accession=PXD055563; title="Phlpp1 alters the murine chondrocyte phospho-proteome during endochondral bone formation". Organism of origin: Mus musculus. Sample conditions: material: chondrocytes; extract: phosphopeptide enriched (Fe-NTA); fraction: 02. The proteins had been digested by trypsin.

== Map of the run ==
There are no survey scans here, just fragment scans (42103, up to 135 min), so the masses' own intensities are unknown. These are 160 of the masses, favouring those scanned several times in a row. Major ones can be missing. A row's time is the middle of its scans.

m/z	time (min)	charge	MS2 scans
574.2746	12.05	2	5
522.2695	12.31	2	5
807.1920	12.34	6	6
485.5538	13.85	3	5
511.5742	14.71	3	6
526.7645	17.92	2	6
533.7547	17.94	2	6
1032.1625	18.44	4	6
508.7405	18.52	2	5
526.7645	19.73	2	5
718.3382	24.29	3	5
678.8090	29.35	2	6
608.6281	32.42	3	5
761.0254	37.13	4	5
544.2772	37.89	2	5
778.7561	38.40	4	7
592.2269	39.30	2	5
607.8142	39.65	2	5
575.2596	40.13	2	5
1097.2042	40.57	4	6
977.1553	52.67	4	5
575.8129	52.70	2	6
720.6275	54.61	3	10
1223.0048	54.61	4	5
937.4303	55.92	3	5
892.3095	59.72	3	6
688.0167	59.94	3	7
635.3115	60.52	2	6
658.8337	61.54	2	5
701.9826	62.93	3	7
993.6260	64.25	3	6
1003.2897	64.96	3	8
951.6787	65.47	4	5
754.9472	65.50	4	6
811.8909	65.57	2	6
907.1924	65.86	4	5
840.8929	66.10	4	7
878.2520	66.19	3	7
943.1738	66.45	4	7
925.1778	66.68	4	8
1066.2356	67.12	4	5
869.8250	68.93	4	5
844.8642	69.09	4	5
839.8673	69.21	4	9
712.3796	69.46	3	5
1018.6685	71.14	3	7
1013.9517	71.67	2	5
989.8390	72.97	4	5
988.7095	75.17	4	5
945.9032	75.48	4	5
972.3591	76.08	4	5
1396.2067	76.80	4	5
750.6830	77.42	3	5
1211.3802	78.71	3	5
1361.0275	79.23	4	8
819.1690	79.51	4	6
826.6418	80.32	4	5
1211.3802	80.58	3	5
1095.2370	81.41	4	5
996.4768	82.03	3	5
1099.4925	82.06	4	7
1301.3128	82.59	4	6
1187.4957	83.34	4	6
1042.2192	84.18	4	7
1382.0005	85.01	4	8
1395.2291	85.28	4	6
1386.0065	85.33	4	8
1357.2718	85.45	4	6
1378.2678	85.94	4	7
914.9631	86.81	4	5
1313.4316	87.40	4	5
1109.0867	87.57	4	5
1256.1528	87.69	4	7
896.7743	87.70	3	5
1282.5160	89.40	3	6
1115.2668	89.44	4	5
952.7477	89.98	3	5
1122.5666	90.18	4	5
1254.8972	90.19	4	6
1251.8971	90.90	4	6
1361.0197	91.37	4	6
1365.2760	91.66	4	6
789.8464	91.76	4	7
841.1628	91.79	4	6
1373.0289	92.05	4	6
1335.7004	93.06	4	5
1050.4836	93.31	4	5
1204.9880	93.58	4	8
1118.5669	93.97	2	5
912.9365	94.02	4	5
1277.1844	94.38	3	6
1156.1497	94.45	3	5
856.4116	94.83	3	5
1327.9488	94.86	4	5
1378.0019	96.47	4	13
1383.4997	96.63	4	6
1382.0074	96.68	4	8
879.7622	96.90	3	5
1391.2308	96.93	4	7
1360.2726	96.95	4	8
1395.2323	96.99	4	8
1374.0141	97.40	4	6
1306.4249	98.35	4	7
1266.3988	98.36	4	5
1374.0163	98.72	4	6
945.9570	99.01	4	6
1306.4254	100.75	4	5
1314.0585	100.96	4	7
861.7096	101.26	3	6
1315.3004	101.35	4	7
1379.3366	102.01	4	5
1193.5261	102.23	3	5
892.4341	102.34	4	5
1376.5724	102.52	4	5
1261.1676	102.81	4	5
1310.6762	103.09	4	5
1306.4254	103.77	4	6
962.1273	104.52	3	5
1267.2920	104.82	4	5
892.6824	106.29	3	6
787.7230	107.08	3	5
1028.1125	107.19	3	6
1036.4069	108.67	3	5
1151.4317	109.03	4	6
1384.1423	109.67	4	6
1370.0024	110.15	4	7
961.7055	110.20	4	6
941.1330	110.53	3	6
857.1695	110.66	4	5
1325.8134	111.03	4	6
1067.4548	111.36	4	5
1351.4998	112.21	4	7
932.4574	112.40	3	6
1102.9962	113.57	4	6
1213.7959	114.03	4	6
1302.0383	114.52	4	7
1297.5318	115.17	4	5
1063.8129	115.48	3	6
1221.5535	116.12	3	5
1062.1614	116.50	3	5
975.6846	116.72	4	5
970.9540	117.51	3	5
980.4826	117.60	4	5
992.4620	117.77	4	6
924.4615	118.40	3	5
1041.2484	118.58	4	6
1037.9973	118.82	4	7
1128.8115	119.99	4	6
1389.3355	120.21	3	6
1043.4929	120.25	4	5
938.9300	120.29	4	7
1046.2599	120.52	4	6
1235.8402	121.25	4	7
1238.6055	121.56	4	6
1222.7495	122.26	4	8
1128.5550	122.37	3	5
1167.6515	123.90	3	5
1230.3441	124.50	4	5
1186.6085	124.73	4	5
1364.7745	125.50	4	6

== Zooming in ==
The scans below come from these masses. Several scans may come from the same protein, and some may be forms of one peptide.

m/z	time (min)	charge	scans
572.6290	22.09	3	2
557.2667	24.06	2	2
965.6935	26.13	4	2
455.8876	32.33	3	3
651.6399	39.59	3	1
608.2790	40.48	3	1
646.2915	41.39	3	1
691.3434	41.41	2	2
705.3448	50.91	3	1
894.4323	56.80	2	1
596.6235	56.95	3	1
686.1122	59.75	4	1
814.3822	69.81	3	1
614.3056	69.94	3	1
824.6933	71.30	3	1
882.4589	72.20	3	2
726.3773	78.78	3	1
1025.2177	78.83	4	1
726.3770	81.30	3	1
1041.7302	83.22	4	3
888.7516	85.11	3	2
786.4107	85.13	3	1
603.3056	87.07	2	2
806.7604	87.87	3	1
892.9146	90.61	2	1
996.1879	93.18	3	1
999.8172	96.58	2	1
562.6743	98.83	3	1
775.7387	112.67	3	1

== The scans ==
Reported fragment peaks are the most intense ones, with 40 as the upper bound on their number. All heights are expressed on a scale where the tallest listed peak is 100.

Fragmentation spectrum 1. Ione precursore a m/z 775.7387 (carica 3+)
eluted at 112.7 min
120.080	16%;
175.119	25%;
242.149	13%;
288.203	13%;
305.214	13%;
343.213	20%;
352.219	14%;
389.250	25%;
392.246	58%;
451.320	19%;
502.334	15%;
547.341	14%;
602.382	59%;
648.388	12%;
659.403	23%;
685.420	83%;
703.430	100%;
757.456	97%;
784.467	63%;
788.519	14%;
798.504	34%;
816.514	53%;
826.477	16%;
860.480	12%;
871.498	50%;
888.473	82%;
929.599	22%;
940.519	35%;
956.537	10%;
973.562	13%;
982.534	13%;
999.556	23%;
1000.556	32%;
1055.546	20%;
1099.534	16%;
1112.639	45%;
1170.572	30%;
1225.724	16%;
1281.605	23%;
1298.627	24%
Peak identities: 175.119 is y1 | 242.149 is int LQ | 288.203 is y2 | 305.214 is whole tag | 389.250 is y3 | 392.246 is b1 | 502.334 is y4 | 602.382 is b3 | 685.420 is b4-H2O | 703.430 is b4 | 757.456 is y7 | 788.519 is a5 | 798.504 is b5-H2O | 816.514 is b5 | 826.477 is y8-H3PO4 | 929.599 is b6 | 940.519 is y9-H3PO4 | 1055.546 is y10-H3PO4 | 1170.572 is y11-H3PO4 | 1298.627 is y12-H3PO4
What it could be:
1. (tmtpro)-SPLTILQDDNS(ph)PGTLTLR (confidence 0.99)

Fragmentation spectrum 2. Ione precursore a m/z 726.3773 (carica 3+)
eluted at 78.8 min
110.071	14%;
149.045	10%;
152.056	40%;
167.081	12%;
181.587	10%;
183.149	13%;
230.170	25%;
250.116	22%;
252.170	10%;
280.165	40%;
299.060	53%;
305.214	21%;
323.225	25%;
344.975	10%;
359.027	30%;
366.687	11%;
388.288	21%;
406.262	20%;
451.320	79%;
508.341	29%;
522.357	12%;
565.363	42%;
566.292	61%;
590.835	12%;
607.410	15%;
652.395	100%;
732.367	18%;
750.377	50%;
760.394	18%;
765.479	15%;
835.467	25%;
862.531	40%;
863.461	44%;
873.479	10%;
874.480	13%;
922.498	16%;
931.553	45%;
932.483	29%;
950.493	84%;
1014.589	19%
Peak identities: 305.214 is whole tag | 406.262 is b1 | 451.320 is y1 | 565.363 is y2 | 566.292 is b2 | 652.395 is y3 | 732.367 is b4-H2O | 750.377 is b4 | 765.479 is y4 | 835.467 is a5 | 862.531 is y5 | 863.461 is b5 | 922.498 is a6 | 931.553 is y6-H3PO4 | 932.483 is b6-H2O | 950.493 is b6
What it could be:
1. (tmtpro)-TC(cam)PSLSPTS(ph)PLSNK(tmtpro) (confidence 0.95)

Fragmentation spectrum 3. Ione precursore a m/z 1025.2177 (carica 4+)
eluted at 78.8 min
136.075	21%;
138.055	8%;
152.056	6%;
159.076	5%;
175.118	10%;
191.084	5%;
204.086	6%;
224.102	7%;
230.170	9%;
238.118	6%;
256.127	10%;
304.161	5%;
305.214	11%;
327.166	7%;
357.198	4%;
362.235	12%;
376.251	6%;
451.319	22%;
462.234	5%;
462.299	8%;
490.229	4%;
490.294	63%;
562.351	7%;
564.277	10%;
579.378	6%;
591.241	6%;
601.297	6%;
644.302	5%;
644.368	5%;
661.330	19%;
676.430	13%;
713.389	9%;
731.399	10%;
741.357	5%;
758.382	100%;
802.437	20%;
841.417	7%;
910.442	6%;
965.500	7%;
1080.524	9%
Peak identities: 136.075 is Imm-Y | 159.076 is int SA | 175.118 is y1 | 238.118 is int PSA-H2O | 256.127 is int PSA | 304.161 is y2 | 305.214 is whole tag | 327.166 is int PSAA | 362.235 is b1 | 462.299 is a2 | 490.229 is int PSAAY | 490.294 is b2 | 564.277 is y4 | 591.241 is int PGSAYD | 644.302 is y5-NH3 | 644.368 is b4 | 661.330 is y5 | 713.389 is b5-H2O | 731.399 is b5 | 741.357 is y6-NH3 | 758.382 is y6 | 802.437 is b6 | 841.417 is y7-H3PO4 | 965.500 is b7 | 1080.524 is b8
What it could be:
1. (tmtpro)-GQPGSAYDGTGQPSAAYLSM(ox)SQGAVANANST(ph)PPPYER (confidence 0.70)
2. (tmtpro)-GQPGSAYDGTGQPSAAYLSM(ox)SQGAVANANS(ph)TPPPYER (confidence 0.05)
3. something else (confidence 0.25)
Same sequence; the site is what is uncertain.

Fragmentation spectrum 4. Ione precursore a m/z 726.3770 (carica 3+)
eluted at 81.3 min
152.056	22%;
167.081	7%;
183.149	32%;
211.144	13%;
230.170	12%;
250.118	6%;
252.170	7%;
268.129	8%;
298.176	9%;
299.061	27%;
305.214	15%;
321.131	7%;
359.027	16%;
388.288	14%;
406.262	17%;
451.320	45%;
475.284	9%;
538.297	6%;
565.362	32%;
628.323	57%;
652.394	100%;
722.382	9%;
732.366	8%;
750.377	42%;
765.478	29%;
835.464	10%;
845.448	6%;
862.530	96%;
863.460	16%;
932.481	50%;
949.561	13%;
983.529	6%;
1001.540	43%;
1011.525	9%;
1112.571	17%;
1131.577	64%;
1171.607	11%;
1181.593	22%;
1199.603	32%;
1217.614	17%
The same precursor as scan 2, but 3 min later. A modification may sit on another residue here, which would move the fragments between the two sites. Recurring here: that scan's b1, b4, b5, y1, y2, y3, y4 and y5.
Peak identities: 183.149 is int PL-CO | 211.144 is int PL | 298.176 is int PSL | 305.214 is whole tag | 406.262 is b1 | 451.320 is y1 | 475.284 is y6++ | 538.297 is a2 | 565.362 is y2 | 652.394 is y3 | 722.382 is a4 | 732.366 is b4-H2O | 750.377 is b4 | 765.478 is y4 | 835.464 is a5 | 845.448 is b5-H2O | 862.530 is y5 | 863.460 is b5 | 932.481 is b6-H3PO4 | 949.561 is y6 | 1217.614 is b9-H3PO4
What it could be:
1. (tmtpro)-TC(cam)PSLS(ph)PTSPLSNK(tmtpro) (confidence 0.98)

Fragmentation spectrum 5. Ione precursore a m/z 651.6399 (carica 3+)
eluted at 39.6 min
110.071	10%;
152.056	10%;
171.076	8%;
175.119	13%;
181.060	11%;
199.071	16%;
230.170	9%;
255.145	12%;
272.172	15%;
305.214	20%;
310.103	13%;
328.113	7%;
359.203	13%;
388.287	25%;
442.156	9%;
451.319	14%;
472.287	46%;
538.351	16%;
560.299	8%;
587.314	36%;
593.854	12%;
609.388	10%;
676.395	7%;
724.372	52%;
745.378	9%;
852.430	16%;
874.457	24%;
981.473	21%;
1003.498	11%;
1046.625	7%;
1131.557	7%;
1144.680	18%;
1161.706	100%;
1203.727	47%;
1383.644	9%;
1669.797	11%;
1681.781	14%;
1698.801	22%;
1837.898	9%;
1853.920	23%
Peak identities: 110.071 is Imm-H | 175.119 is y1 | 199.071 is b2-H3PO4 | 255.145 is y2-NH3 | 272.172 is y2 | 305.214 is whole tag | 328.113 is b3-H3PO4 | 359.203 is y3 | 442.156 is b4-H3PO4 | 472.287 is y4 | 587.314 is y5 | 676.395 is int ENK(tmtpro) | 724.372 is y6 | 852.430 is y7 | 874.457 is b5-H3PO4 | 981.473 is y8 | 1003.498 is b6-H3PO4 | 1131.557 is b7-H3PO4 | 1383.644 is b9-H3PO4
What it could be:
1. (ac)-SS(ph)ENK(tmtpro)EQHDLSPR (confidence 0.55)
2. (ac)-S(ph)SENK(tmtpro)EQHDLSPR (confidence 0.45)
Same sequence; the site is what is uncertain.

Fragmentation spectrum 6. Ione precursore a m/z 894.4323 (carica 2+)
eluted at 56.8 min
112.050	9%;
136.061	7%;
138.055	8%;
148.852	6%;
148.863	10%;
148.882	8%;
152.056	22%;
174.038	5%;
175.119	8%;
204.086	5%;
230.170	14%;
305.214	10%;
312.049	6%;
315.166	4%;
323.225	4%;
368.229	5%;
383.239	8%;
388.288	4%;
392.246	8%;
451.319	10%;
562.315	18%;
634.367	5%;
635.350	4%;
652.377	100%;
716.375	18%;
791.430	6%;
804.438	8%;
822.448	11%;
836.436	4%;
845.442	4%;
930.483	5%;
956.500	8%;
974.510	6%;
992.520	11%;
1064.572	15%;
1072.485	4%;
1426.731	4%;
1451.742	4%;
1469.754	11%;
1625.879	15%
Peak identities: 175.119 is y1 | 305.214 is whole tag | 368.229 is y3-NH3 | 392.246 is b1 | 562.315 is b3-H3PO4 | 652.377 is y6-CH4SO | 716.375 is y6 | 845.442 is prec-H3PO4++ | 974.510 is b7-H3PO4 | 1064.572 is y10-CH4SO | 1072.485 is b7
What it could be:
1. (tmtpro)-STS(ph)PVTDPSM(ox)PIR (confidence 0.70)
2. (tmtpro)-ST(ph)SPVTDPSM(ox)PIR (confidence 0.10)
3. (tmtpro)-STSPVT(ph)DPSM(ox)PIR (confidence 0.05)
Same sequence; the site is what is uncertain.

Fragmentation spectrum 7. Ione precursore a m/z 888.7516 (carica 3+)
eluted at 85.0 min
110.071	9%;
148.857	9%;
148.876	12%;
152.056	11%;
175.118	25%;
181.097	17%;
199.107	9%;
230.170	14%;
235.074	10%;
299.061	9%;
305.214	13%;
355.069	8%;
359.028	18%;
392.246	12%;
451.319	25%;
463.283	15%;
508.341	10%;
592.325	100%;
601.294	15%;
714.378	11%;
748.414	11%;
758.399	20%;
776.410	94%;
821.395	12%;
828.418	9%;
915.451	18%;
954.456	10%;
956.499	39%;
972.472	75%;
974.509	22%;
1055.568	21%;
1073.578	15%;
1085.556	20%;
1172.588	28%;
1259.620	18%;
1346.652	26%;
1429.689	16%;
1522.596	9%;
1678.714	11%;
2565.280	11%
Peak identities: 175.118 is y1 | 181.097 is int PT-H2O | 199.107 is int PT | 235.074 is int M(ox)S | 305.214 is whole tag | 392.246 is b1 | 463.283 is b2 | 592.325 is b3 | 601.294 is y5-H3PO4 | 714.378 is y6-H3PO4 | 748.414 is a5 | 758.399 is b5-H2O | 776.410 is b5 | 828.418 is y7-H3PO4 | 915.451 is y8-H3PO4 | 956.499 is b7-H2O | 972.472 is y9-H3PO4 | 974.509 is b7 | 1055.568 is b8-H2O | 1073.578 is b8 | 1085.556 is y10-H3PO4 | 1172.588 is y11-H3PO4 | 1259.620 is y12-H3PO4 | 1346.652 is y13-H3PO4
What it could be:
1. (tmtpro)-SAEPSPTVM(ox)SSSLGSNLS(ph)ELDR (confidence 0.99)

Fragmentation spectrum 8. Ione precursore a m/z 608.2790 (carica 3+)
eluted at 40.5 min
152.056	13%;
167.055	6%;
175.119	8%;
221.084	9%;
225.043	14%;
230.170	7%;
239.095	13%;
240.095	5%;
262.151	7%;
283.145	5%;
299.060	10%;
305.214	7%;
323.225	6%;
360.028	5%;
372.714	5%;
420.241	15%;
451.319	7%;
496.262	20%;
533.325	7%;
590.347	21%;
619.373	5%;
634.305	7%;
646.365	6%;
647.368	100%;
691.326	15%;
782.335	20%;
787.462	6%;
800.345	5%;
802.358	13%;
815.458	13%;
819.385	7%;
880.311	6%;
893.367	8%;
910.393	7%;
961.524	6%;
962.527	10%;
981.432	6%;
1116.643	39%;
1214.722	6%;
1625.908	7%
Peak identities: 175.119 is y1 | 262.151 is y2 | 283.145 is y5-H3PO4++ | 305.214 is whole tag | 420.241 is b1 | 496.262 is y4 | 533.325 is b2 | 590.347 is b3 | 619.373 is a4 | 647.368 is b4 | 782.335 is y7-H3PO4 | 787.462 is a6 | 815.458 is b6 | 880.311 is y7 | 910.393 is y8-H3PO4 | 981.432 is y9-H3PO4
What it could be:
1. (tmtpro)-DLGGPAQGC(cam)S(ph)PHSR (confidence 0.99)

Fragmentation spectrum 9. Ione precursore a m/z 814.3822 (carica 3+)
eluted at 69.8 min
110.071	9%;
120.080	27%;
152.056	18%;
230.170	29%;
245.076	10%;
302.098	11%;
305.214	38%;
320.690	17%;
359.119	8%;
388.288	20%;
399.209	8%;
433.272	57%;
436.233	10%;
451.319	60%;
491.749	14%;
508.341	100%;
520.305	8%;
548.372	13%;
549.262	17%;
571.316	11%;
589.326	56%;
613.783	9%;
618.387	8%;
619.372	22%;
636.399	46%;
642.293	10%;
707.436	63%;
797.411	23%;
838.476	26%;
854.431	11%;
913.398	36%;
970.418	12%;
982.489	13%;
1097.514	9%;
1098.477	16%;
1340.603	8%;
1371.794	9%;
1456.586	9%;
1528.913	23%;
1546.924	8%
Peak identities: 120.080 is Imm-F | 245.076 is int DE | 302.098 is int DEG | 305.214 is whole tag | 359.119 is int DEGG | 433.272 is b1 | 451.319 is y1 | 508.341 is y2 | 520.305 is b2 | 589.326 is b3-H3PO4 | 618.387 is y3-H2O | 619.372 is y3-NH3 | 636.399 is y3 | 707.436 is y4 | 838.476 is y5 | 913.398 is b5 | 970.418 is b6 | 1098.477 is b7 | 1456.586 is b11
What it could be:
1. (tmtpro)-QSS(ph)PEGQDEGGFMAQGK(tmtpro) (confidence 0.98)

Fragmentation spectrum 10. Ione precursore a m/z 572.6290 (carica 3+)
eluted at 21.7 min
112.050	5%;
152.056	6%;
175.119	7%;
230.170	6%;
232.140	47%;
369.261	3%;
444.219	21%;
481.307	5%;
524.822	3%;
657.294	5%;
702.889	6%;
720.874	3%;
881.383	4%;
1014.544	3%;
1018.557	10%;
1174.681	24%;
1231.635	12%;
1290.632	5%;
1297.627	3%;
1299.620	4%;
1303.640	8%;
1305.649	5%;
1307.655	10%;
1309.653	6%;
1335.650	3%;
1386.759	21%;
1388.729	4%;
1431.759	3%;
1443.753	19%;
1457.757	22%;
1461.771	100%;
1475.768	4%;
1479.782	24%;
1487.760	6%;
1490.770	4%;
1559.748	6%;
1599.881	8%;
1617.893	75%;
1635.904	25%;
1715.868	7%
Peak identities: 175.119 is y1 | 232.140 is y2 | 369.261 is b1++ | 444.219 is y4 | 481.307 is b3++ | 524.822 is b4++ | 657.294 is y7-H3PO4 | 881.383 is y9-H3PO4 | 1174.681 is b6-H3PO4 | 1386.759 is b8-H3PO4 | 1715.868 is prec
What it could be:
1. (tmtpro)-K(tmtpro)SHSGS(ph)PDGR (confidence 0.98)

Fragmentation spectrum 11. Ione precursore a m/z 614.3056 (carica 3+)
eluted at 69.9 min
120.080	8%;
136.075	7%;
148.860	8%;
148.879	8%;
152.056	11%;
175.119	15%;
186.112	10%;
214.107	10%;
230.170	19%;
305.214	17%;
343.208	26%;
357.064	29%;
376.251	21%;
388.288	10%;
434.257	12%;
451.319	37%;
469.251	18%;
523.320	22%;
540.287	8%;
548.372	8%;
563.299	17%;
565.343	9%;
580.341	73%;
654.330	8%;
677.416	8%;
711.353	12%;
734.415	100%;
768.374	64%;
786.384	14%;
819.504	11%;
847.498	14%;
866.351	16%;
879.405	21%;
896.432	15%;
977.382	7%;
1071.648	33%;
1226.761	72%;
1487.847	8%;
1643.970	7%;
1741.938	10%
Peak identities: 120.080 is Imm-F | 175.119 is y1 | 305.214 is whole tag | 343.208 is y3 | 376.251 is b1 | 469.251 is y5-H3PO4 | 523.320 is b2 | 540.287 is y6-H3PO4 | 580.341 is b3 | 654.330 is y7-H3PO4 | 711.353 is y8-H3PO4 | 734.415 is b5 | 768.374 is y9-H3PO4 | 819.504 is a6 | 847.498 is b6 | 866.351 is y9 | 896.432 is y10-H3PO4 | 977.382 is y10-NH3
What it could be:
1. (tmtpro)-AFGPGLQGGNAGS(ph)PAR (confidence 0.99)

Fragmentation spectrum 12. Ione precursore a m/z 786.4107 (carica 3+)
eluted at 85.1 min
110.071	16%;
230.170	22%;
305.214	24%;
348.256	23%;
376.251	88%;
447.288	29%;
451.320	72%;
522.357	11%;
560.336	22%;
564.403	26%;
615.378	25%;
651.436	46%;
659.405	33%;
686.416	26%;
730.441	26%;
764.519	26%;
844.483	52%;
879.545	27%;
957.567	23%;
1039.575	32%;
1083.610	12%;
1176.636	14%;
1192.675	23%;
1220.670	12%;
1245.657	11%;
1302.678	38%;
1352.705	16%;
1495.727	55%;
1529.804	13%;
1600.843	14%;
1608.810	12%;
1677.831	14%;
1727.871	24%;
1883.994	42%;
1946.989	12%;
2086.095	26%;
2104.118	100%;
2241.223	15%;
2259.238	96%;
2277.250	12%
Peak identities: 110.071 is Imm-H | 305.214 is whole tag | 348.256 is a1 | 376.251 is b1 | 451.320 is y1 | 560.336 is b3 | 564.403 is y2 | 651.436 is y3 | 659.405 is b4 | 730.441 is b5 | 764.519 is y4 | 844.483 is b6 | 879.545 is y5 | 957.567 is b7 | 1039.575 is y6 | 1083.610 is b9-H3PO4 | 1176.636 is y7 | 1220.670 is b10-H3PO4 | 1245.657 is y8-H3PO4 | 1302.678 is y9-H3PO4 | 1495.727 is b12-H3PO4 | 1529.804 is y11-H3PO4 | 1600.843 is y12-H3PO4 | 1608.810 is b13-H3PO4 | 1883.994 is y15-H3PO4
What it could be:
1. (tmtpro)-APSVANIGS(ph)HC(cam)DLSLK(tmtpro) (confidence 0.99)

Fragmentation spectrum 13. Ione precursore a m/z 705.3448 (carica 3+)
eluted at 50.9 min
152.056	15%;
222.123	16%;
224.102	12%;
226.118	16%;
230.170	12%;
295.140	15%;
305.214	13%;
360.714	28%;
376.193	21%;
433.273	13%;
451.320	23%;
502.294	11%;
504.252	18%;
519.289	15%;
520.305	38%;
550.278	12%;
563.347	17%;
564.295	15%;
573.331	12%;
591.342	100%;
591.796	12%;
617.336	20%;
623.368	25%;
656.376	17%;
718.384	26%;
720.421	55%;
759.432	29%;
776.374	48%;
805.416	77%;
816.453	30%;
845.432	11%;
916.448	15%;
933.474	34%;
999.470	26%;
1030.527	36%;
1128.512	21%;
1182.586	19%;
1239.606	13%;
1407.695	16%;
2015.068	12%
Peak identities: 226.118 is int PQ | 305.214 is whole tag | 376.193 is y4 | 433.273 is b2 | 502.294 is b3-H2O | 504.252 is y5 | 520.305 is b3 | 550.278 is y11-H3PO4++ | 563.347 is a4 | 573.331 is b4-H2O | 591.342 is b4 | 617.336 is y6 | 718.384 is y7 | 759.432 is b6 | 805.416 is y8 | 816.453 is b7 | 916.448 is y9-NH3 | 933.474 is y9 | 1030.527 is y10
What it could be:
1. (tmtpro)-GASAPAGTS(ph)PQSTLQSGGR (confidence 0.95)

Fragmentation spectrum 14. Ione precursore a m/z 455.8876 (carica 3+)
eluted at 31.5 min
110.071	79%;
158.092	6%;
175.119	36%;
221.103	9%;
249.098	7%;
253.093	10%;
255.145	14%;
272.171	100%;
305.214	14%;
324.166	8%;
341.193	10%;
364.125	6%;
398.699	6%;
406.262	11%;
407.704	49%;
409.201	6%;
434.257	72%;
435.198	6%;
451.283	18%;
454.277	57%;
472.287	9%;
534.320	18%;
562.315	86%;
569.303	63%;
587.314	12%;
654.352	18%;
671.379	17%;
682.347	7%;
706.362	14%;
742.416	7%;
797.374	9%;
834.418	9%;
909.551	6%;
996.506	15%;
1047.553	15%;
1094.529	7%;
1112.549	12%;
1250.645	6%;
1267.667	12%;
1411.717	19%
Peak identities: 110.071 is Imm-H | 158.092 is y1-NH3 | 175.119 is y1 | 253.093 is int HD | 255.145 is y2-NH3 | 272.171 is y2 | 305.214 is whole tag | 341.193 is y3-H3PO4 | 398.699 is b4-H2O++ | 406.262 is a1 | 407.704 is b4++ | 434.257 is b1 | 454.277 is y4-H3PO4 | 534.320 is a2 | 562.315 is b2 | 569.303 is y5-H3PO4 | 671.379 is a3 | 682.347 is b3-NH3 | 706.362 is y6-H3PO4 | 797.374 is b4-NH3 | 834.418 is y7-H3PO4 | 996.506 is b6-H3PO4
What it could be:
1. (tmtpro)-EQHDLS(ph)PR (confidence 0.99)

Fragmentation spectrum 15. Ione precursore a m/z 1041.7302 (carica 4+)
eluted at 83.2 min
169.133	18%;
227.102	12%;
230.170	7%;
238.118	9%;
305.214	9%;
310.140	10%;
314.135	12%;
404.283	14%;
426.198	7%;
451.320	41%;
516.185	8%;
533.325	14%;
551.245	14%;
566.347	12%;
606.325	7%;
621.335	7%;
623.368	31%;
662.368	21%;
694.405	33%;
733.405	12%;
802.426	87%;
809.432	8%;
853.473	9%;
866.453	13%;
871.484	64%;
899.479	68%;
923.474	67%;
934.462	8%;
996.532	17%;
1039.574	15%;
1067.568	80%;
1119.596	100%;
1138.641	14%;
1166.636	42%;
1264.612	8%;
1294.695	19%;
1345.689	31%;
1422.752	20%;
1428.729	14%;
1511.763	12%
Peak identities: 227.102 is int PE | 305.214 is whole tag | 314.135 is int PTD | 404.283 is b1 | 426.198 is int PVGGD | 451.320 is y1 | 533.325 is b2 | 566.347 is y2 | 621.335 is int PPAVQQ | 623.368 is y3 | 662.368 is b3 | 694.405 is y4 | 733.405 is b4 | 802.426 is b5-H3PO4 | 809.432 is y5 | 866.453 is y6 | 899.479 is b6-H3PO4 | 923.474 is y7 | 996.532 is b7-H3PO4 | 1067.568 is b8-H3PO4 | 1119.596 is y9 | 1166.636 is b9-H3PO4 | 1264.612 is b9 | 1294.695 is b10-H3PO4 | 1345.689 is y11 | 1422.752 is b11-H3PO4 | 1428.729 is y12-H3PO4
What it could be:
1. (tmtpro)-VEEAS(ph)PPAVQQPTDPAS(ph)PTVATT(ph)PEPVGGDAGDK(tmtpro) (confidence 0.70)
2. (tmtpro)-VEEAS(ph)PPAVQQPTDPASPT(ph)VATT(ph)PEPVGGDAGDK(tmtpro) (confidence 0.10)
3. (tmtpro)-VEEAS(ph)PPAVQQPT(ph)DPASPTVATT(ph)PEPVGGDAGDK(tmtpro) (confidence 0.10)
4. something else (confidence 0.10)
Same sequence; the site is what is uncertain.

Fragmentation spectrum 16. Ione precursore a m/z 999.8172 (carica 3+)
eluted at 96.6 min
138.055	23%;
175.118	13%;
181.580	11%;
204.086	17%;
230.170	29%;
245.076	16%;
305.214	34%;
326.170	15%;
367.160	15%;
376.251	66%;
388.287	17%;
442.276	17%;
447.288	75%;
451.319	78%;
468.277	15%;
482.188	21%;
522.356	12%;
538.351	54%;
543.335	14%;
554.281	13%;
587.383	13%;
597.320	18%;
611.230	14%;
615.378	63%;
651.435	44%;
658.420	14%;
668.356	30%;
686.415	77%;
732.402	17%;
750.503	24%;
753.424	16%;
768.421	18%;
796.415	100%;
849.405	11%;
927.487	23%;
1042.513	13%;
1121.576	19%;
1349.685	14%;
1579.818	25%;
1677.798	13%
Peak identities: 305.214 is whole tag | 326.170 is int PLD | 451.319 is y1 | 468.277 is b1 | 538.351 is y2 | 554.281 is int PLDLD | 597.320 is b2 | 651.435 is y3 | 668.356 is b3 | 750.503 is y4 | 768.421 is a4 | 796.415 is b4 | 1121.576 is b7 | 1349.685 is b9
What it could be:
1. (tmtpro)-YEAQPLDLDAC(cam)S(ph)QDEGAVISK(tmtpro) (confidence 0.99)

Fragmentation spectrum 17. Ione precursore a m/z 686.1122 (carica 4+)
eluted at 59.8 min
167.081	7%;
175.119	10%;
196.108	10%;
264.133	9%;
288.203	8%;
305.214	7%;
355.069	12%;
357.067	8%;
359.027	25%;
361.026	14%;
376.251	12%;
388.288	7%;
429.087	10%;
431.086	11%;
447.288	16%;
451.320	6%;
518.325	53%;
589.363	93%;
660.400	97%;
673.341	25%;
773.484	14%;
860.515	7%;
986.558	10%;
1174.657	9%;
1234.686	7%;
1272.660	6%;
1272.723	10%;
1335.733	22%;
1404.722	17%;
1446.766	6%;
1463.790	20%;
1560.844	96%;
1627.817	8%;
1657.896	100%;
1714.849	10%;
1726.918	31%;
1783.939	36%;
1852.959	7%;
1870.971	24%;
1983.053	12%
Peak identities: 175.119 is y1 | 305.214 is whole tag | 376.251 is b1 | 447.288 is b2 | 518.325 is b3 | 589.363 is b4 | 660.400 is b5 | 673.341 is y5 | 773.484 is b6 | 860.515 is b7 | 986.558 is b9-H3PO4 | 1234.686 is y7 | 1335.733 is y8 | 1446.766 is y9-NH3 | 1463.790 is y9 | 1560.844 is y10 | 1657.896 is y11 | 1726.918 is y12-H3PO4 | 1783.939 is y13-H3PO4 | 1870.971 is y14-H3PO4
What it could be:
1. (tmtpro)-AAAAALSGS(ph)PPQTEK(tmtpro)PTHYR (confidence 0.99)

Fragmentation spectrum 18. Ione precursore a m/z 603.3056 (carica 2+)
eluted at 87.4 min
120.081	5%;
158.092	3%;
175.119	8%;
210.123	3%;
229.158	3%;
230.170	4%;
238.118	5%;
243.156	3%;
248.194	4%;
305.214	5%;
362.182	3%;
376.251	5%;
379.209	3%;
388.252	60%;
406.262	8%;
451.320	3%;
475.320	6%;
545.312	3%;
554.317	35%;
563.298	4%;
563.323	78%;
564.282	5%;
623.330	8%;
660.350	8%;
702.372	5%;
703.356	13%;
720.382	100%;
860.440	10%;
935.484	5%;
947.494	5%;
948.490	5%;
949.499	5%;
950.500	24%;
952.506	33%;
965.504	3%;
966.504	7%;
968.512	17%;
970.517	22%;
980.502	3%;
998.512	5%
Peak identities: 120.081 is Imm-F | 158.092 is y1-NH3 | 175.119 is y1 | 305.214 is whole tag | 362.182 is y3-NH3 | 379.209 is y3 | 554.317 is prec-H3PO4++ | 623.330 is y5 | 703.356 is y6-NH3 | 720.382 is y6
What it could be:
1. (tmtpro)-T(ph)PPFFGR (confidence 0.99)

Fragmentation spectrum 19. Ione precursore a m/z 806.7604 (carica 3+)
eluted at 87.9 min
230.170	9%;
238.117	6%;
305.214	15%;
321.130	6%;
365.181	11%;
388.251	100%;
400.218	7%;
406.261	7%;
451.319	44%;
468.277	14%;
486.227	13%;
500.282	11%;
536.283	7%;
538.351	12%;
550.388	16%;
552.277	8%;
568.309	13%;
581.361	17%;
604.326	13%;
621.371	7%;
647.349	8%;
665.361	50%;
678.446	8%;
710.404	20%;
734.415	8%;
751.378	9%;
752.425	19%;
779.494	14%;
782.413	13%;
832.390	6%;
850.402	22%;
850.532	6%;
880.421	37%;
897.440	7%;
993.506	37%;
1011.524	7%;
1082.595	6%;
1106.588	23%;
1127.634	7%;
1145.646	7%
Peak identities: 305.214 is whole tag | 400.218 is int ATQV | 406.261 is a1 | 451.319 is y1 | 550.388 is y2 | 604.326 is b3-H2O | 678.446 is y3 | 751.378 is b4 | 779.494 is y4 | 850.532 is y5 | 880.421 is b5 | 993.506 is b6 | 1106.588 is b7
What it could be:
1. (tmtpro)-ETSEELLPS(ph)PTATQVK(tmtpro) (confidence 0.75)
2. (tmtpro)-ETSEELLPSPT(ph)ATQVK(tmtpro) (confidence 0.25)
Same sequence; the site is what is uncertain.

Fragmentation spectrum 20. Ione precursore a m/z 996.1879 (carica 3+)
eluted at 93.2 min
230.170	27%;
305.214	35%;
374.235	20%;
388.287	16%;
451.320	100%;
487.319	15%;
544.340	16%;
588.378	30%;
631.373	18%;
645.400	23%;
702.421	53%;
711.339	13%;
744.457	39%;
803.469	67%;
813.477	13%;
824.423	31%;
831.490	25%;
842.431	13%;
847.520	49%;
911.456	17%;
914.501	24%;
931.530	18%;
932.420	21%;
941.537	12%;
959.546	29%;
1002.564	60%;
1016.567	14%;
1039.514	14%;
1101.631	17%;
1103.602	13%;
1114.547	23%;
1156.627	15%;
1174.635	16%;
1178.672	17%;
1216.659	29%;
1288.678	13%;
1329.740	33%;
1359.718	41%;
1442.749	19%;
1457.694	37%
Peak identities: 305.214 is whole tag | 451.320 is y1 | 487.319 is b2-H3PO4 | 544.340 is b3-H3PO4 | 588.378 is y2 | 631.373 is b4-H3PO4 | 645.400 is y3 | 702.421 is y4 | 711.339 is b4-H2O | 744.457 is b5-H3PO4 | 803.469 is y5 | 824.423 is b5-H2O | 831.490 is b6-H3PO4 | 842.431 is b5 | 911.456 is b6-H2O | 914.501 is y6-NH3 | 931.530 is y6 | 959.546 is b7-H3PO4 | 1002.564 is y7 | 1016.567 is b8-H3PO4 | 1039.514 is b7-H2O | 1101.631 is y8 | 1103.602 is b9-H3PO4 | 1114.547 is b8 | 1174.635 is b10-H3PO4 | 1216.659 is y9 | 1288.678 is b11-H3PO4 | 1329.740 is y10 | 1359.718 is b12-H3PO4 | 1457.694 is b12
What it could be:
1. (tmtpro)-S(ph)LGSLSQGSANATVLDVAQTGGHK(tmtpro) (confidence 0.99)

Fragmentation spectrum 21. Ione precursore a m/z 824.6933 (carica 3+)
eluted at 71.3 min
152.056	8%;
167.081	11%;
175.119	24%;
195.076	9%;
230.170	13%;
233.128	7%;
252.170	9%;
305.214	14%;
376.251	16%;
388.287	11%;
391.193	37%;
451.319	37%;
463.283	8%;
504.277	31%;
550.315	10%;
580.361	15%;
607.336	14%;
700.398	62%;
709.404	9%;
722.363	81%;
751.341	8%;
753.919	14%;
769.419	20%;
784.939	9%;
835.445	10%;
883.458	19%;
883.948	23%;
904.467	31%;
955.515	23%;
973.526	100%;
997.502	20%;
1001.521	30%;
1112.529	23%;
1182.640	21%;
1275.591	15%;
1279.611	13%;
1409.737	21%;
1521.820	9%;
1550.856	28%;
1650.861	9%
Peak identities: 175.119 is y1 | 305.214 is whole tag | 376.251 is b1 | 391.193 is y3 | 463.283 is b2 | 504.277 is y4 | 550.315 is b3 | 607.336 is b4 | 700.398 is y6 | 722.363 is b5 | 769.419 is y7-H3PO4 | 835.445 is b6 | 883.458 is y8-H3PO4 | 904.467 is b7-H3PO4 | 997.502 is y9-H3PO4 | 1001.521 is b8-H3PO4 | 1112.529 is y10-H3PO4 | 1275.591 is y11-H3PO4 | 1279.611 is b10-H3PO4
What it could be:
1. (tmtpro)-ASSGDIS(ph)PYDNNS(ph)PVLSER (confidence 0.99)

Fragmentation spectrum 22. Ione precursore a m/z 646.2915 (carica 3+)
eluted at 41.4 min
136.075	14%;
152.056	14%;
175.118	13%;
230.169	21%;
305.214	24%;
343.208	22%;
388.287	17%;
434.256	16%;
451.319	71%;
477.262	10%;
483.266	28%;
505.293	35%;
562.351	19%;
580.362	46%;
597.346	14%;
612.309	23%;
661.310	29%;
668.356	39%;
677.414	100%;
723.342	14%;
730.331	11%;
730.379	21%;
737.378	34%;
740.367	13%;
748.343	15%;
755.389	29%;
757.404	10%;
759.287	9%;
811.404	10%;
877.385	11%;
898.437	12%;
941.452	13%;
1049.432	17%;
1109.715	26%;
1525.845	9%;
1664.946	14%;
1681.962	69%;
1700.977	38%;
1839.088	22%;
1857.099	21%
Peak identities: 136.075 is Imm-Y | 175.118 is y1 | 305.214 is whole tag | 343.208 is y3 | 434.256 is b1 | 483.266 is y5-H3PO4 | 505.293 is b2 | 612.309 is y6-H3PO4 | 668.356 is b3 | 737.378 is b4-H2O | 740.367 is y7-H3PO4 | 755.389 is b4 | 811.404 is y8-H3PO4 | 898.437 is y9-H3PO4 | 941.452 is b6
What it could be:
1. (tmtpro)-EAYSADSAQEAS(ph)PAR (confidence 0.99)

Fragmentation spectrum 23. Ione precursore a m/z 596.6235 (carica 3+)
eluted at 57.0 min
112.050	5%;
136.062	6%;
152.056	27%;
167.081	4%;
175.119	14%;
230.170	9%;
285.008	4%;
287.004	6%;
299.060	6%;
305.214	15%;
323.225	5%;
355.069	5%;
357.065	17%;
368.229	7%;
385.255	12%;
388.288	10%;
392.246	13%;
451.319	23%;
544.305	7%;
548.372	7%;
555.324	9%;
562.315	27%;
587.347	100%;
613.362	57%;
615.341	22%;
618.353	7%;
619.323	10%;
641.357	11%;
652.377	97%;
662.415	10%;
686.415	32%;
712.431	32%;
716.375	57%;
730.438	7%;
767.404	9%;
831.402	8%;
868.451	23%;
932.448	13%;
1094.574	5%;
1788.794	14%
Peak identities: 175.119 is y1 | 305.214 is whole tag | 368.229 is y3-NH3 | 385.255 is y3 | 392.246 is b1 | 555.324 is y5-CH4SO | 562.315 is b3-H3PO4 | 619.323 is y5 | 652.377 is y6-CH4SO | 716.375 is y6 | 767.404 is y7-CH4SO | 831.402 is y7 | 868.451 is y8-CH4SO | 932.448 is y8
What it could be:
1. (tmtpro)-STS(ph)PVTDPSM(ox)PIR (confidence 0.85)
2. (tmtpro)-ST(ph)SPVTDPSM(ox)PIR (confidence 0.10)
Same sequence; the site is what is uncertain.

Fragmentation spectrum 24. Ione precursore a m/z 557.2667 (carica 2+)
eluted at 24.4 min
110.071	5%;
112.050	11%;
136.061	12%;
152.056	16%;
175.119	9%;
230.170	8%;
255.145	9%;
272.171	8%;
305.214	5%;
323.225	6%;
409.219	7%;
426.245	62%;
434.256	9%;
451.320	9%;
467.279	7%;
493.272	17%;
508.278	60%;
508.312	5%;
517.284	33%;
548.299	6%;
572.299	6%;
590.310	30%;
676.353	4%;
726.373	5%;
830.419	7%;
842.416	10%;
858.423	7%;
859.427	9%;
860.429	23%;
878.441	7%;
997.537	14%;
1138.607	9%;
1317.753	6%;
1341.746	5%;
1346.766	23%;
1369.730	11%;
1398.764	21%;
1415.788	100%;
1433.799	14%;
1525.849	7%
Peak identities: 175.119 is y1 | 255.145 is y2-NH3 | 272.171 is y2 | 305.214 is whole tag | 409.219 is y4-NH3 | 426.245 is y4 | 434.256 is b1 | 508.278 is prec-H3PO4++ | 590.310 is b3-H3PO4
What it could be:
1. (tmtpro)-ESS(ph)PGPR (confidence 0.90)
2. (tmtpro)-ES(ph)SPGPR (confidence 0.10)
Same sequence; the site is what is uncertain.

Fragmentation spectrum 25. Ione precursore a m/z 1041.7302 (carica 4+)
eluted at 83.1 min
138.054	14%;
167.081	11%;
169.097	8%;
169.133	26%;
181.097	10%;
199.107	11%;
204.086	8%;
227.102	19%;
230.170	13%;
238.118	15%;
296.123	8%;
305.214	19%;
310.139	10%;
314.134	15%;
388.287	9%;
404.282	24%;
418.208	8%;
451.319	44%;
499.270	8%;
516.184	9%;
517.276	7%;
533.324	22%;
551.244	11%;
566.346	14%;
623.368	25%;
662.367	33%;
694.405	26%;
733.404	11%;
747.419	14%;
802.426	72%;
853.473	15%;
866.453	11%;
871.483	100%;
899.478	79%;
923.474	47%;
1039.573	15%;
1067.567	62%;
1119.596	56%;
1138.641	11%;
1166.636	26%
Peak identities: 169.097 is int PA | 181.097 is int PT-H2O | 199.107 is int PT | 227.102 is int PE | 296.123 is int PTD-H2O | 305.214 is whole tag | 314.134 is int PTD | 404.282 is b1 | 451.319 is y1 | 533.324 is b2 | 566.346 is y2 | 623.368 is y3 | 662.367 is b3 | 694.405 is y4 | 733.404 is b4 | 802.426 is b5-H3PO4 | 866.453 is y6 | 899.478 is b6-H3PO4 | 923.474 is y7 | 1067.567 is b8-H3PO4 | 1119.596 is y9 | 1166.636 is b9-H3PO4
What it could be:
1. (tmtpro)-VEEAS(ph)PPAVQQPTDPAS(ph)PTVATT(ph)PEPVGGDAGDK(tmtpro) (confidence 0.40)
2. (tmtpro)-VEEAS(ph)PPAVQQPT(ph)DPAS(ph)PTVATTPEPVGGDAGDK(tmtpro) (confidence 0.10)
3. (tmtpro)-VEEAS(ph)PPAVQQPTDPAS(ph)PTVAT(ph)TPEPVGGDAGDK(tmtpro) (confidence 0.10)
4. (tmtpro)-VEEAS(ph)PPAVQQPTDPAS(ph)PT(ph)VATTPEPVGGDAGDK(tmtpro) (confidence 0.10)
5. something else (confidence 0.30)
Same sequence; the site is what is uncertain.

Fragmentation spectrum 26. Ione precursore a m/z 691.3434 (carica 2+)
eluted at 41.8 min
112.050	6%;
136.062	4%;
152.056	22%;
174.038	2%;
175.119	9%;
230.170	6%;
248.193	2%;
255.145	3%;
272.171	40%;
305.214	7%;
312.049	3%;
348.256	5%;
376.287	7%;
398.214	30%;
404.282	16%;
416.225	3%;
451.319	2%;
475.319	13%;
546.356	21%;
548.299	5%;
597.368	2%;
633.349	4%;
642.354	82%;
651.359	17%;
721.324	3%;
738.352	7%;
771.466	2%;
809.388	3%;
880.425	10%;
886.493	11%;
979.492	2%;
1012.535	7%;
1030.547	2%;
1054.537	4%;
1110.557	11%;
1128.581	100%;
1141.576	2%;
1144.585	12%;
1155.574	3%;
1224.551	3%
Peak identities: 175.119 is y1 | 255.145 is y2-NH3 | 272.171 is y2 | 305.214 is whole tag | 376.287 is a1 | 398.214 is y4-H3PO4 | 404.282 is b1 | 475.319 is b2 | 546.356 is b3 | 642.354 is prec-H3PO4++ | 738.352 is y7-H3PO4 | 771.466 is b5 | 809.388 is y8-H3PO4 | 880.425 is y9-H3PO4 | 886.493 is b6 | 1012.535 is b8-H3PO4
What it could be:
1. (tmtpro)-VAAPQDGS(ph)PR (confidence 0.99)

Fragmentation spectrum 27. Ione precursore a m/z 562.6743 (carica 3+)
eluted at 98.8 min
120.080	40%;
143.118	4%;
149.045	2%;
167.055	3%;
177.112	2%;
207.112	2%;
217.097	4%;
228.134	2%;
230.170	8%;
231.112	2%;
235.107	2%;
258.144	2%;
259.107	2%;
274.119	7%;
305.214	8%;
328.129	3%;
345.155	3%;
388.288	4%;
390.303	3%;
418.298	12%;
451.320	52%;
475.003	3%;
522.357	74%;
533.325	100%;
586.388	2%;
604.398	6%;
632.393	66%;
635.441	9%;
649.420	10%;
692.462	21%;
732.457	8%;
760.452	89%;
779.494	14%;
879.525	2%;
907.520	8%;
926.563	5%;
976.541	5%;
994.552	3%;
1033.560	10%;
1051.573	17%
Peak identities: 120.080 is Imm-F | 207.112 is int FS-CO | 217.097 is int FS-H2O | 228.134 is int VQ | 235.107 is int FS | 258.144 is int SGL | 305.214 is whole tag | 390.303 is a1 | 418.298 is b1 | 451.320 is y1 | 522.357 is y2 | 533.325 is b2 | 604.398 is a3 | 632.393 is b3 | 635.441 is y3 | 692.462 is y4 | 732.457 is a4 | 760.452 is b4 | 779.494 is y5 | 879.525 is a5 | 907.520 is b5 | 926.563 is y6 | 976.541 is b6-H2O | 994.552 is b6 | 1033.560 is b7-H2O | 1051.573 is b7
What it could be:
1. (tmtpro)-LDVQFSGLAK(tmtpro) (confidence 0.99)

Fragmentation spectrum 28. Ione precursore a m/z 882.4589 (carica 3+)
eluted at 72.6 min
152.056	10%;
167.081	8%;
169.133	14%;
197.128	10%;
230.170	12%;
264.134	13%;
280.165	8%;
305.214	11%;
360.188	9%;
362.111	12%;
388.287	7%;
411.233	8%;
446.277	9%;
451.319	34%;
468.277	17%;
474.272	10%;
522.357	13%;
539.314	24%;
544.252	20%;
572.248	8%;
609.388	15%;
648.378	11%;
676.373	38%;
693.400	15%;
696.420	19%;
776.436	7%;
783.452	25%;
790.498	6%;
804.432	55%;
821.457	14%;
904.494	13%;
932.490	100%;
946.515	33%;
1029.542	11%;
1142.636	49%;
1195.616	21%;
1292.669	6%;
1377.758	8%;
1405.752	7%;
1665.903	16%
Peak identities: 169.133 is int PV-CO | 197.128 is int PV | 305.214 is whole tag | 362.111 is int PPS(ph) | 451.319 is y1 | 468.277 is b1 | 522.357 is y2 | 539.314 is b2 | 572.248 is int PPS(ph)PL | 609.388 is y3 | 648.378 is a3 | 676.373 is b3 | 696.420 is y4 | 776.436 is a4 | 783.452 is y5 | 804.432 is b4 | 904.494 is a5 | 932.490 is b5 | 946.515 is y6 | 1029.542 is b6 | 1142.636 is y8 | 1195.616 is b8-H3PO4 | 1292.669 is b9-H3PO4 | 1405.752 is b10-H3PO4
What it could be:
1. (tmtpro)-YAHQQPPS(ph)PLPVYSSSAK(tmtpro) (confidence 0.99)

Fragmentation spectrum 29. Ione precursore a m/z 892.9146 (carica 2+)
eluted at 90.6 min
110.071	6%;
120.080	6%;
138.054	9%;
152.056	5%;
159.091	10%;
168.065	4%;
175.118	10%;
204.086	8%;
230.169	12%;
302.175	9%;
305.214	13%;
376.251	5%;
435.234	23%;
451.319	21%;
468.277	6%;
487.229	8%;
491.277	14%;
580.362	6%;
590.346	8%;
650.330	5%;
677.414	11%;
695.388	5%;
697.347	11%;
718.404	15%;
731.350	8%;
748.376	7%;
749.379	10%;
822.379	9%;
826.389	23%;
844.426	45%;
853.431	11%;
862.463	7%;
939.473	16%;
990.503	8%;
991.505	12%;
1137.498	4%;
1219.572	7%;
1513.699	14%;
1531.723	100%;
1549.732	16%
Peak identities: 120.080 is Imm-F | 175.118 is y1 | 305.214 is whole tag | 435.234 is y3 | 468.277 is b1 | 697.347 is b4 | 748.376 is y6-H3PO4 | 826.389 is b5 | 939.473 is b6 | 990.503 is y8-H3PO4 | 1219.572 is y11-H3PO4
What it could be:
1. (tmtpro)-YGGDEIPFS(ph)PYR (confidence 0.99)

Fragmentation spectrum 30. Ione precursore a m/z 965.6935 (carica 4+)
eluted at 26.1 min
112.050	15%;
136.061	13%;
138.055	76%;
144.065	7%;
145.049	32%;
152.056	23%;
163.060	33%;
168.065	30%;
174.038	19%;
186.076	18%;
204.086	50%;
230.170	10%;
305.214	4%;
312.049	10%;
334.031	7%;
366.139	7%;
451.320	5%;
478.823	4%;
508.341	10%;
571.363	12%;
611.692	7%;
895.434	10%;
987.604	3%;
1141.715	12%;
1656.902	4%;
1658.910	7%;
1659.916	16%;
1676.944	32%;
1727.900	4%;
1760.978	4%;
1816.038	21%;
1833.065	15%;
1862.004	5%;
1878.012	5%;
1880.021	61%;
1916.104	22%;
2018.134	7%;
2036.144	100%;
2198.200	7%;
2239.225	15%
Peak identities: -
What it could be: unknown

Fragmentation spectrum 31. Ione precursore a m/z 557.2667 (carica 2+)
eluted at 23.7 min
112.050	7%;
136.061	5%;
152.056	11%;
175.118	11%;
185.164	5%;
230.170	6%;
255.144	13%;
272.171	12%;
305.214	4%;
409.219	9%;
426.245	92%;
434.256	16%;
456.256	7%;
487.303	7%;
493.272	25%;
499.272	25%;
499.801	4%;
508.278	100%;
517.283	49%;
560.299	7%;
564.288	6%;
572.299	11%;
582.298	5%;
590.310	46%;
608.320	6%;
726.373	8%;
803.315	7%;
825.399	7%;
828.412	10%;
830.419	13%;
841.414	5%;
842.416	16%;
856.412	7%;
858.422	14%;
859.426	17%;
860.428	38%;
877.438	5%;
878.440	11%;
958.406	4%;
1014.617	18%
Same precursor as scan 24. The peaks in common include scan 24's b1, y1, y2 and y4.
Peak identities: 175.118 is y1 | 255.144 is y2-NH3 | 272.171 is y2 | 305.214 is whole tag | 409.219 is y4-NH3 | 426.245 is y4 | 434.256 is b1 | 508.278 is prec-H3PO4++ | 582.298 is y6-H3PO4 | 590.310 is b3-H3PO4
What it could be:
1. (tmtpro)-ESS(ph)PGPR (confidence 0.90)
2. (tmtpro)-ES(ph)SPGPR (confidence 0.10)
Same sequence; the site is what is uncertain.

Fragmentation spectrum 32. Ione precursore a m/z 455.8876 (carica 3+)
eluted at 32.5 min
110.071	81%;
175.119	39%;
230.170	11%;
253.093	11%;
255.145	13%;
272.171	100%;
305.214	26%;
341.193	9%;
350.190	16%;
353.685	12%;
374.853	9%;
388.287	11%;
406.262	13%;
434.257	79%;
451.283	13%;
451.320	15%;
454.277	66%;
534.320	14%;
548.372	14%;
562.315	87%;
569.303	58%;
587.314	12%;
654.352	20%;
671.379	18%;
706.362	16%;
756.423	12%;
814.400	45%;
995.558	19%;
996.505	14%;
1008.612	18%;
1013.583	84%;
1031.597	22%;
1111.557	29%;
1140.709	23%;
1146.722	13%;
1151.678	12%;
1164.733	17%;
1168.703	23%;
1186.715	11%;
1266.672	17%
The same precursor as scan 14. Shared peaks include that scan's b1, b2, y1 and y2.
Peak identities: 110.071 is Imm-H | 175.119 is y1 | 253.093 is int HD | 255.145 is y2-NH3 | 272.171 is y2 | 305.214 is whole tag | 341.193 is y3-H3PO4 | 350.190 is b3++ | 353.685 is y6-H3PO4++ | 406.262 is a1 | 434.257 is b1 | 454.277 is y4-H3PO4 | 534.320 is a2 | 562.315 is b2 | 569.303 is y5-H3PO4 | 671.379 is a3 | 706.362 is y6-H3PO4 | 814.400 is b4 | 996.505 is b6-H3PO4
What it could be:
1. (tmtpro)-EQHDLS(ph)PR (confidence 0.99)

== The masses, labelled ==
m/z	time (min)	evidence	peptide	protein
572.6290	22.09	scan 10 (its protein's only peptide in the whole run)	(tmtpro)-K(tmtpro)SHSGS(ph)PDGR	Rbmx2 (rests on one peptide)
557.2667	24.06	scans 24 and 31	(tmtpro)-ESS(ph)PGPR (site uncertain)	Arhgap6
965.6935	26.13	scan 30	unknown	-
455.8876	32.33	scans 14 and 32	(tmtpro)-EQHDLS(ph)PR	Slc26a2
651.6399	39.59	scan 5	(ac)-SS(ph)ENK(tmtpro)EQHDLSPR (site uncertain)	Slc26a2
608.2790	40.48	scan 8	(tmtpro)-DLGGPAQGC(cam)S(ph)PHSR	Zfp469
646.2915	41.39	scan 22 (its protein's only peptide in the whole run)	(tmtpro)-EAYSADSAQEAS(ph)PAR	Setbp1 (rests on one peptide)
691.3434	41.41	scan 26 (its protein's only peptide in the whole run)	(tmtpro)-VAAPQDGS(ph)PR	Sra1 (rests on one peptide)
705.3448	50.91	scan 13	(tmtpro)-GASAPAGTS(ph)PQSTLQSGGR	Zfp469
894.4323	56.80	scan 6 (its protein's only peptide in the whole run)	(tmtpro)-STS(ph)PVTDPSM(ox)PIR (site uncertain)	Elf4 (rests on one peptide)
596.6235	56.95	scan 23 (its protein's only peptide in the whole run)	(tmtpro)-STS(ph)PVTDPSM(ox)PIR (site uncertain)	Elf4 (rests on one peptide)
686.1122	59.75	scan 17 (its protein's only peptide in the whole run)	(tmtpro)-AAAAALSGS(ph)PPQTEK(tmtpro)PTHYR	Unkl (rests on one peptide)
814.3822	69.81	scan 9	(tmtpro)-QSS(ph)PEGQDEGGFMAQGK(tmtpro)	Pxn
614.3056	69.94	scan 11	(tmtpro)-AFGPGLQGGNAGS(ph)PAR	Flna
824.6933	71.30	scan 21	(tmtpro)-ASSGDIS(ph)PYDNNS(ph)PVLSER	Arhgap6
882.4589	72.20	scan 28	(tmtpro)-YAHQQPPS(ph)PLPVYSSSAK(tmtpro)	Pxn
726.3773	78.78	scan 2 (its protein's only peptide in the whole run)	(tmtpro)-TC(cam)PSLSPTS(ph)PLSNK(tmtpro)	Pias1 (rests on one peptide)
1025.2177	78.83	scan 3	(tmtpro)-GQPGSAYDGTGQPSAAYLSM(ox)SQGAVANANST(ph)PPPYER (uncertain)	Rbm14, if the peptide is right
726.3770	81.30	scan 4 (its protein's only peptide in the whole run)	(tmtpro)-TC(cam)PSLS(ph)PTSPLSNK(tmtpro)	Pias1 (rests on one peptide)
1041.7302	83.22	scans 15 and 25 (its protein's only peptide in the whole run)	(tmtpro)-VEEAS(ph)PPAVQQPTDPAS(ph)PTVATT(ph)PEPVGGDAGDK(tmtpro) (site uncertain)	Dnmt3a (rests on one peptide)
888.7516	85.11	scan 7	(tmtpro)-SAEPSPTVM(ox)SSSLGSNLS(ph)ELDR	Pxn
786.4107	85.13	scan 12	(tmtpro)-APSVANIGS(ph)HC(cam)DLSLK(tmtpro)	Flna
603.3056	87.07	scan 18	(tmtpro)-T(ph)PPFFGR	Rbm14
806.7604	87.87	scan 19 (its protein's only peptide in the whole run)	(tmtpro)-ETSEELLPS(ph)PTATQVK(tmtpro) (site uncertain)	Ndufaf2 (rests on one peptide)
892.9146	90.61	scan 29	(tmtpro)-YGGDEIPFS(ph)PYR	Flna
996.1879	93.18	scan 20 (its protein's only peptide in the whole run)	(tmtpro)-S(ph)LGSLSQGSANATVLDVAQTGGHK(tmtpro)	Rapgef2 (rests on one peptide)
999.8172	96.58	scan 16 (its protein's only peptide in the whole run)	(tmtpro)-YEAQPLDLDAC(cam)S(ph)QDEGAVISK(tmtpro)	Tacc1 (rests on one peptide)
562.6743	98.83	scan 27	(tmtpro)-LDVQFSGLAK(tmtpro)	Flna
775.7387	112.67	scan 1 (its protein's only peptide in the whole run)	(tmtpro)-SPLTILQDDNS(ph)PGTLTLR	Cdca3 (rests on one peptide)

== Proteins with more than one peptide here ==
- Scans 5, 14 and 32: 2 peptides of Sulfate transporter (Slc26a2, Q62273). These scans cover residues 2-14 of its 739 residues.
- Scans 7, 9 and 28: 3 peptides of Paxillin (Pxn, Q8VI36). These scans cover residues 76-93, 126-147 and 301-317 of its 591 residues.
- Scans 8 and 13: 2 peptides of Zinc finger protein 469 (Zfp469, A0A571BEL3). These scans cover residues 1048-1061 and 1738-1756 of its 3765 residues.
- Scans 11, 12, 27 and 29: 4 peptides of Filamin-A (Flna, Q8BTM8). These scans cover residues 907-916, 1072-1087, 1622-1633 and 2150-2165 of its 2647 residues.
- Scans 21, 24 and 31: 2 peptides of Rho GTPase-activating protein 6 (Arhgap6, O54834). These scans cover residues 663-681 and 720-726 of its 987 residues.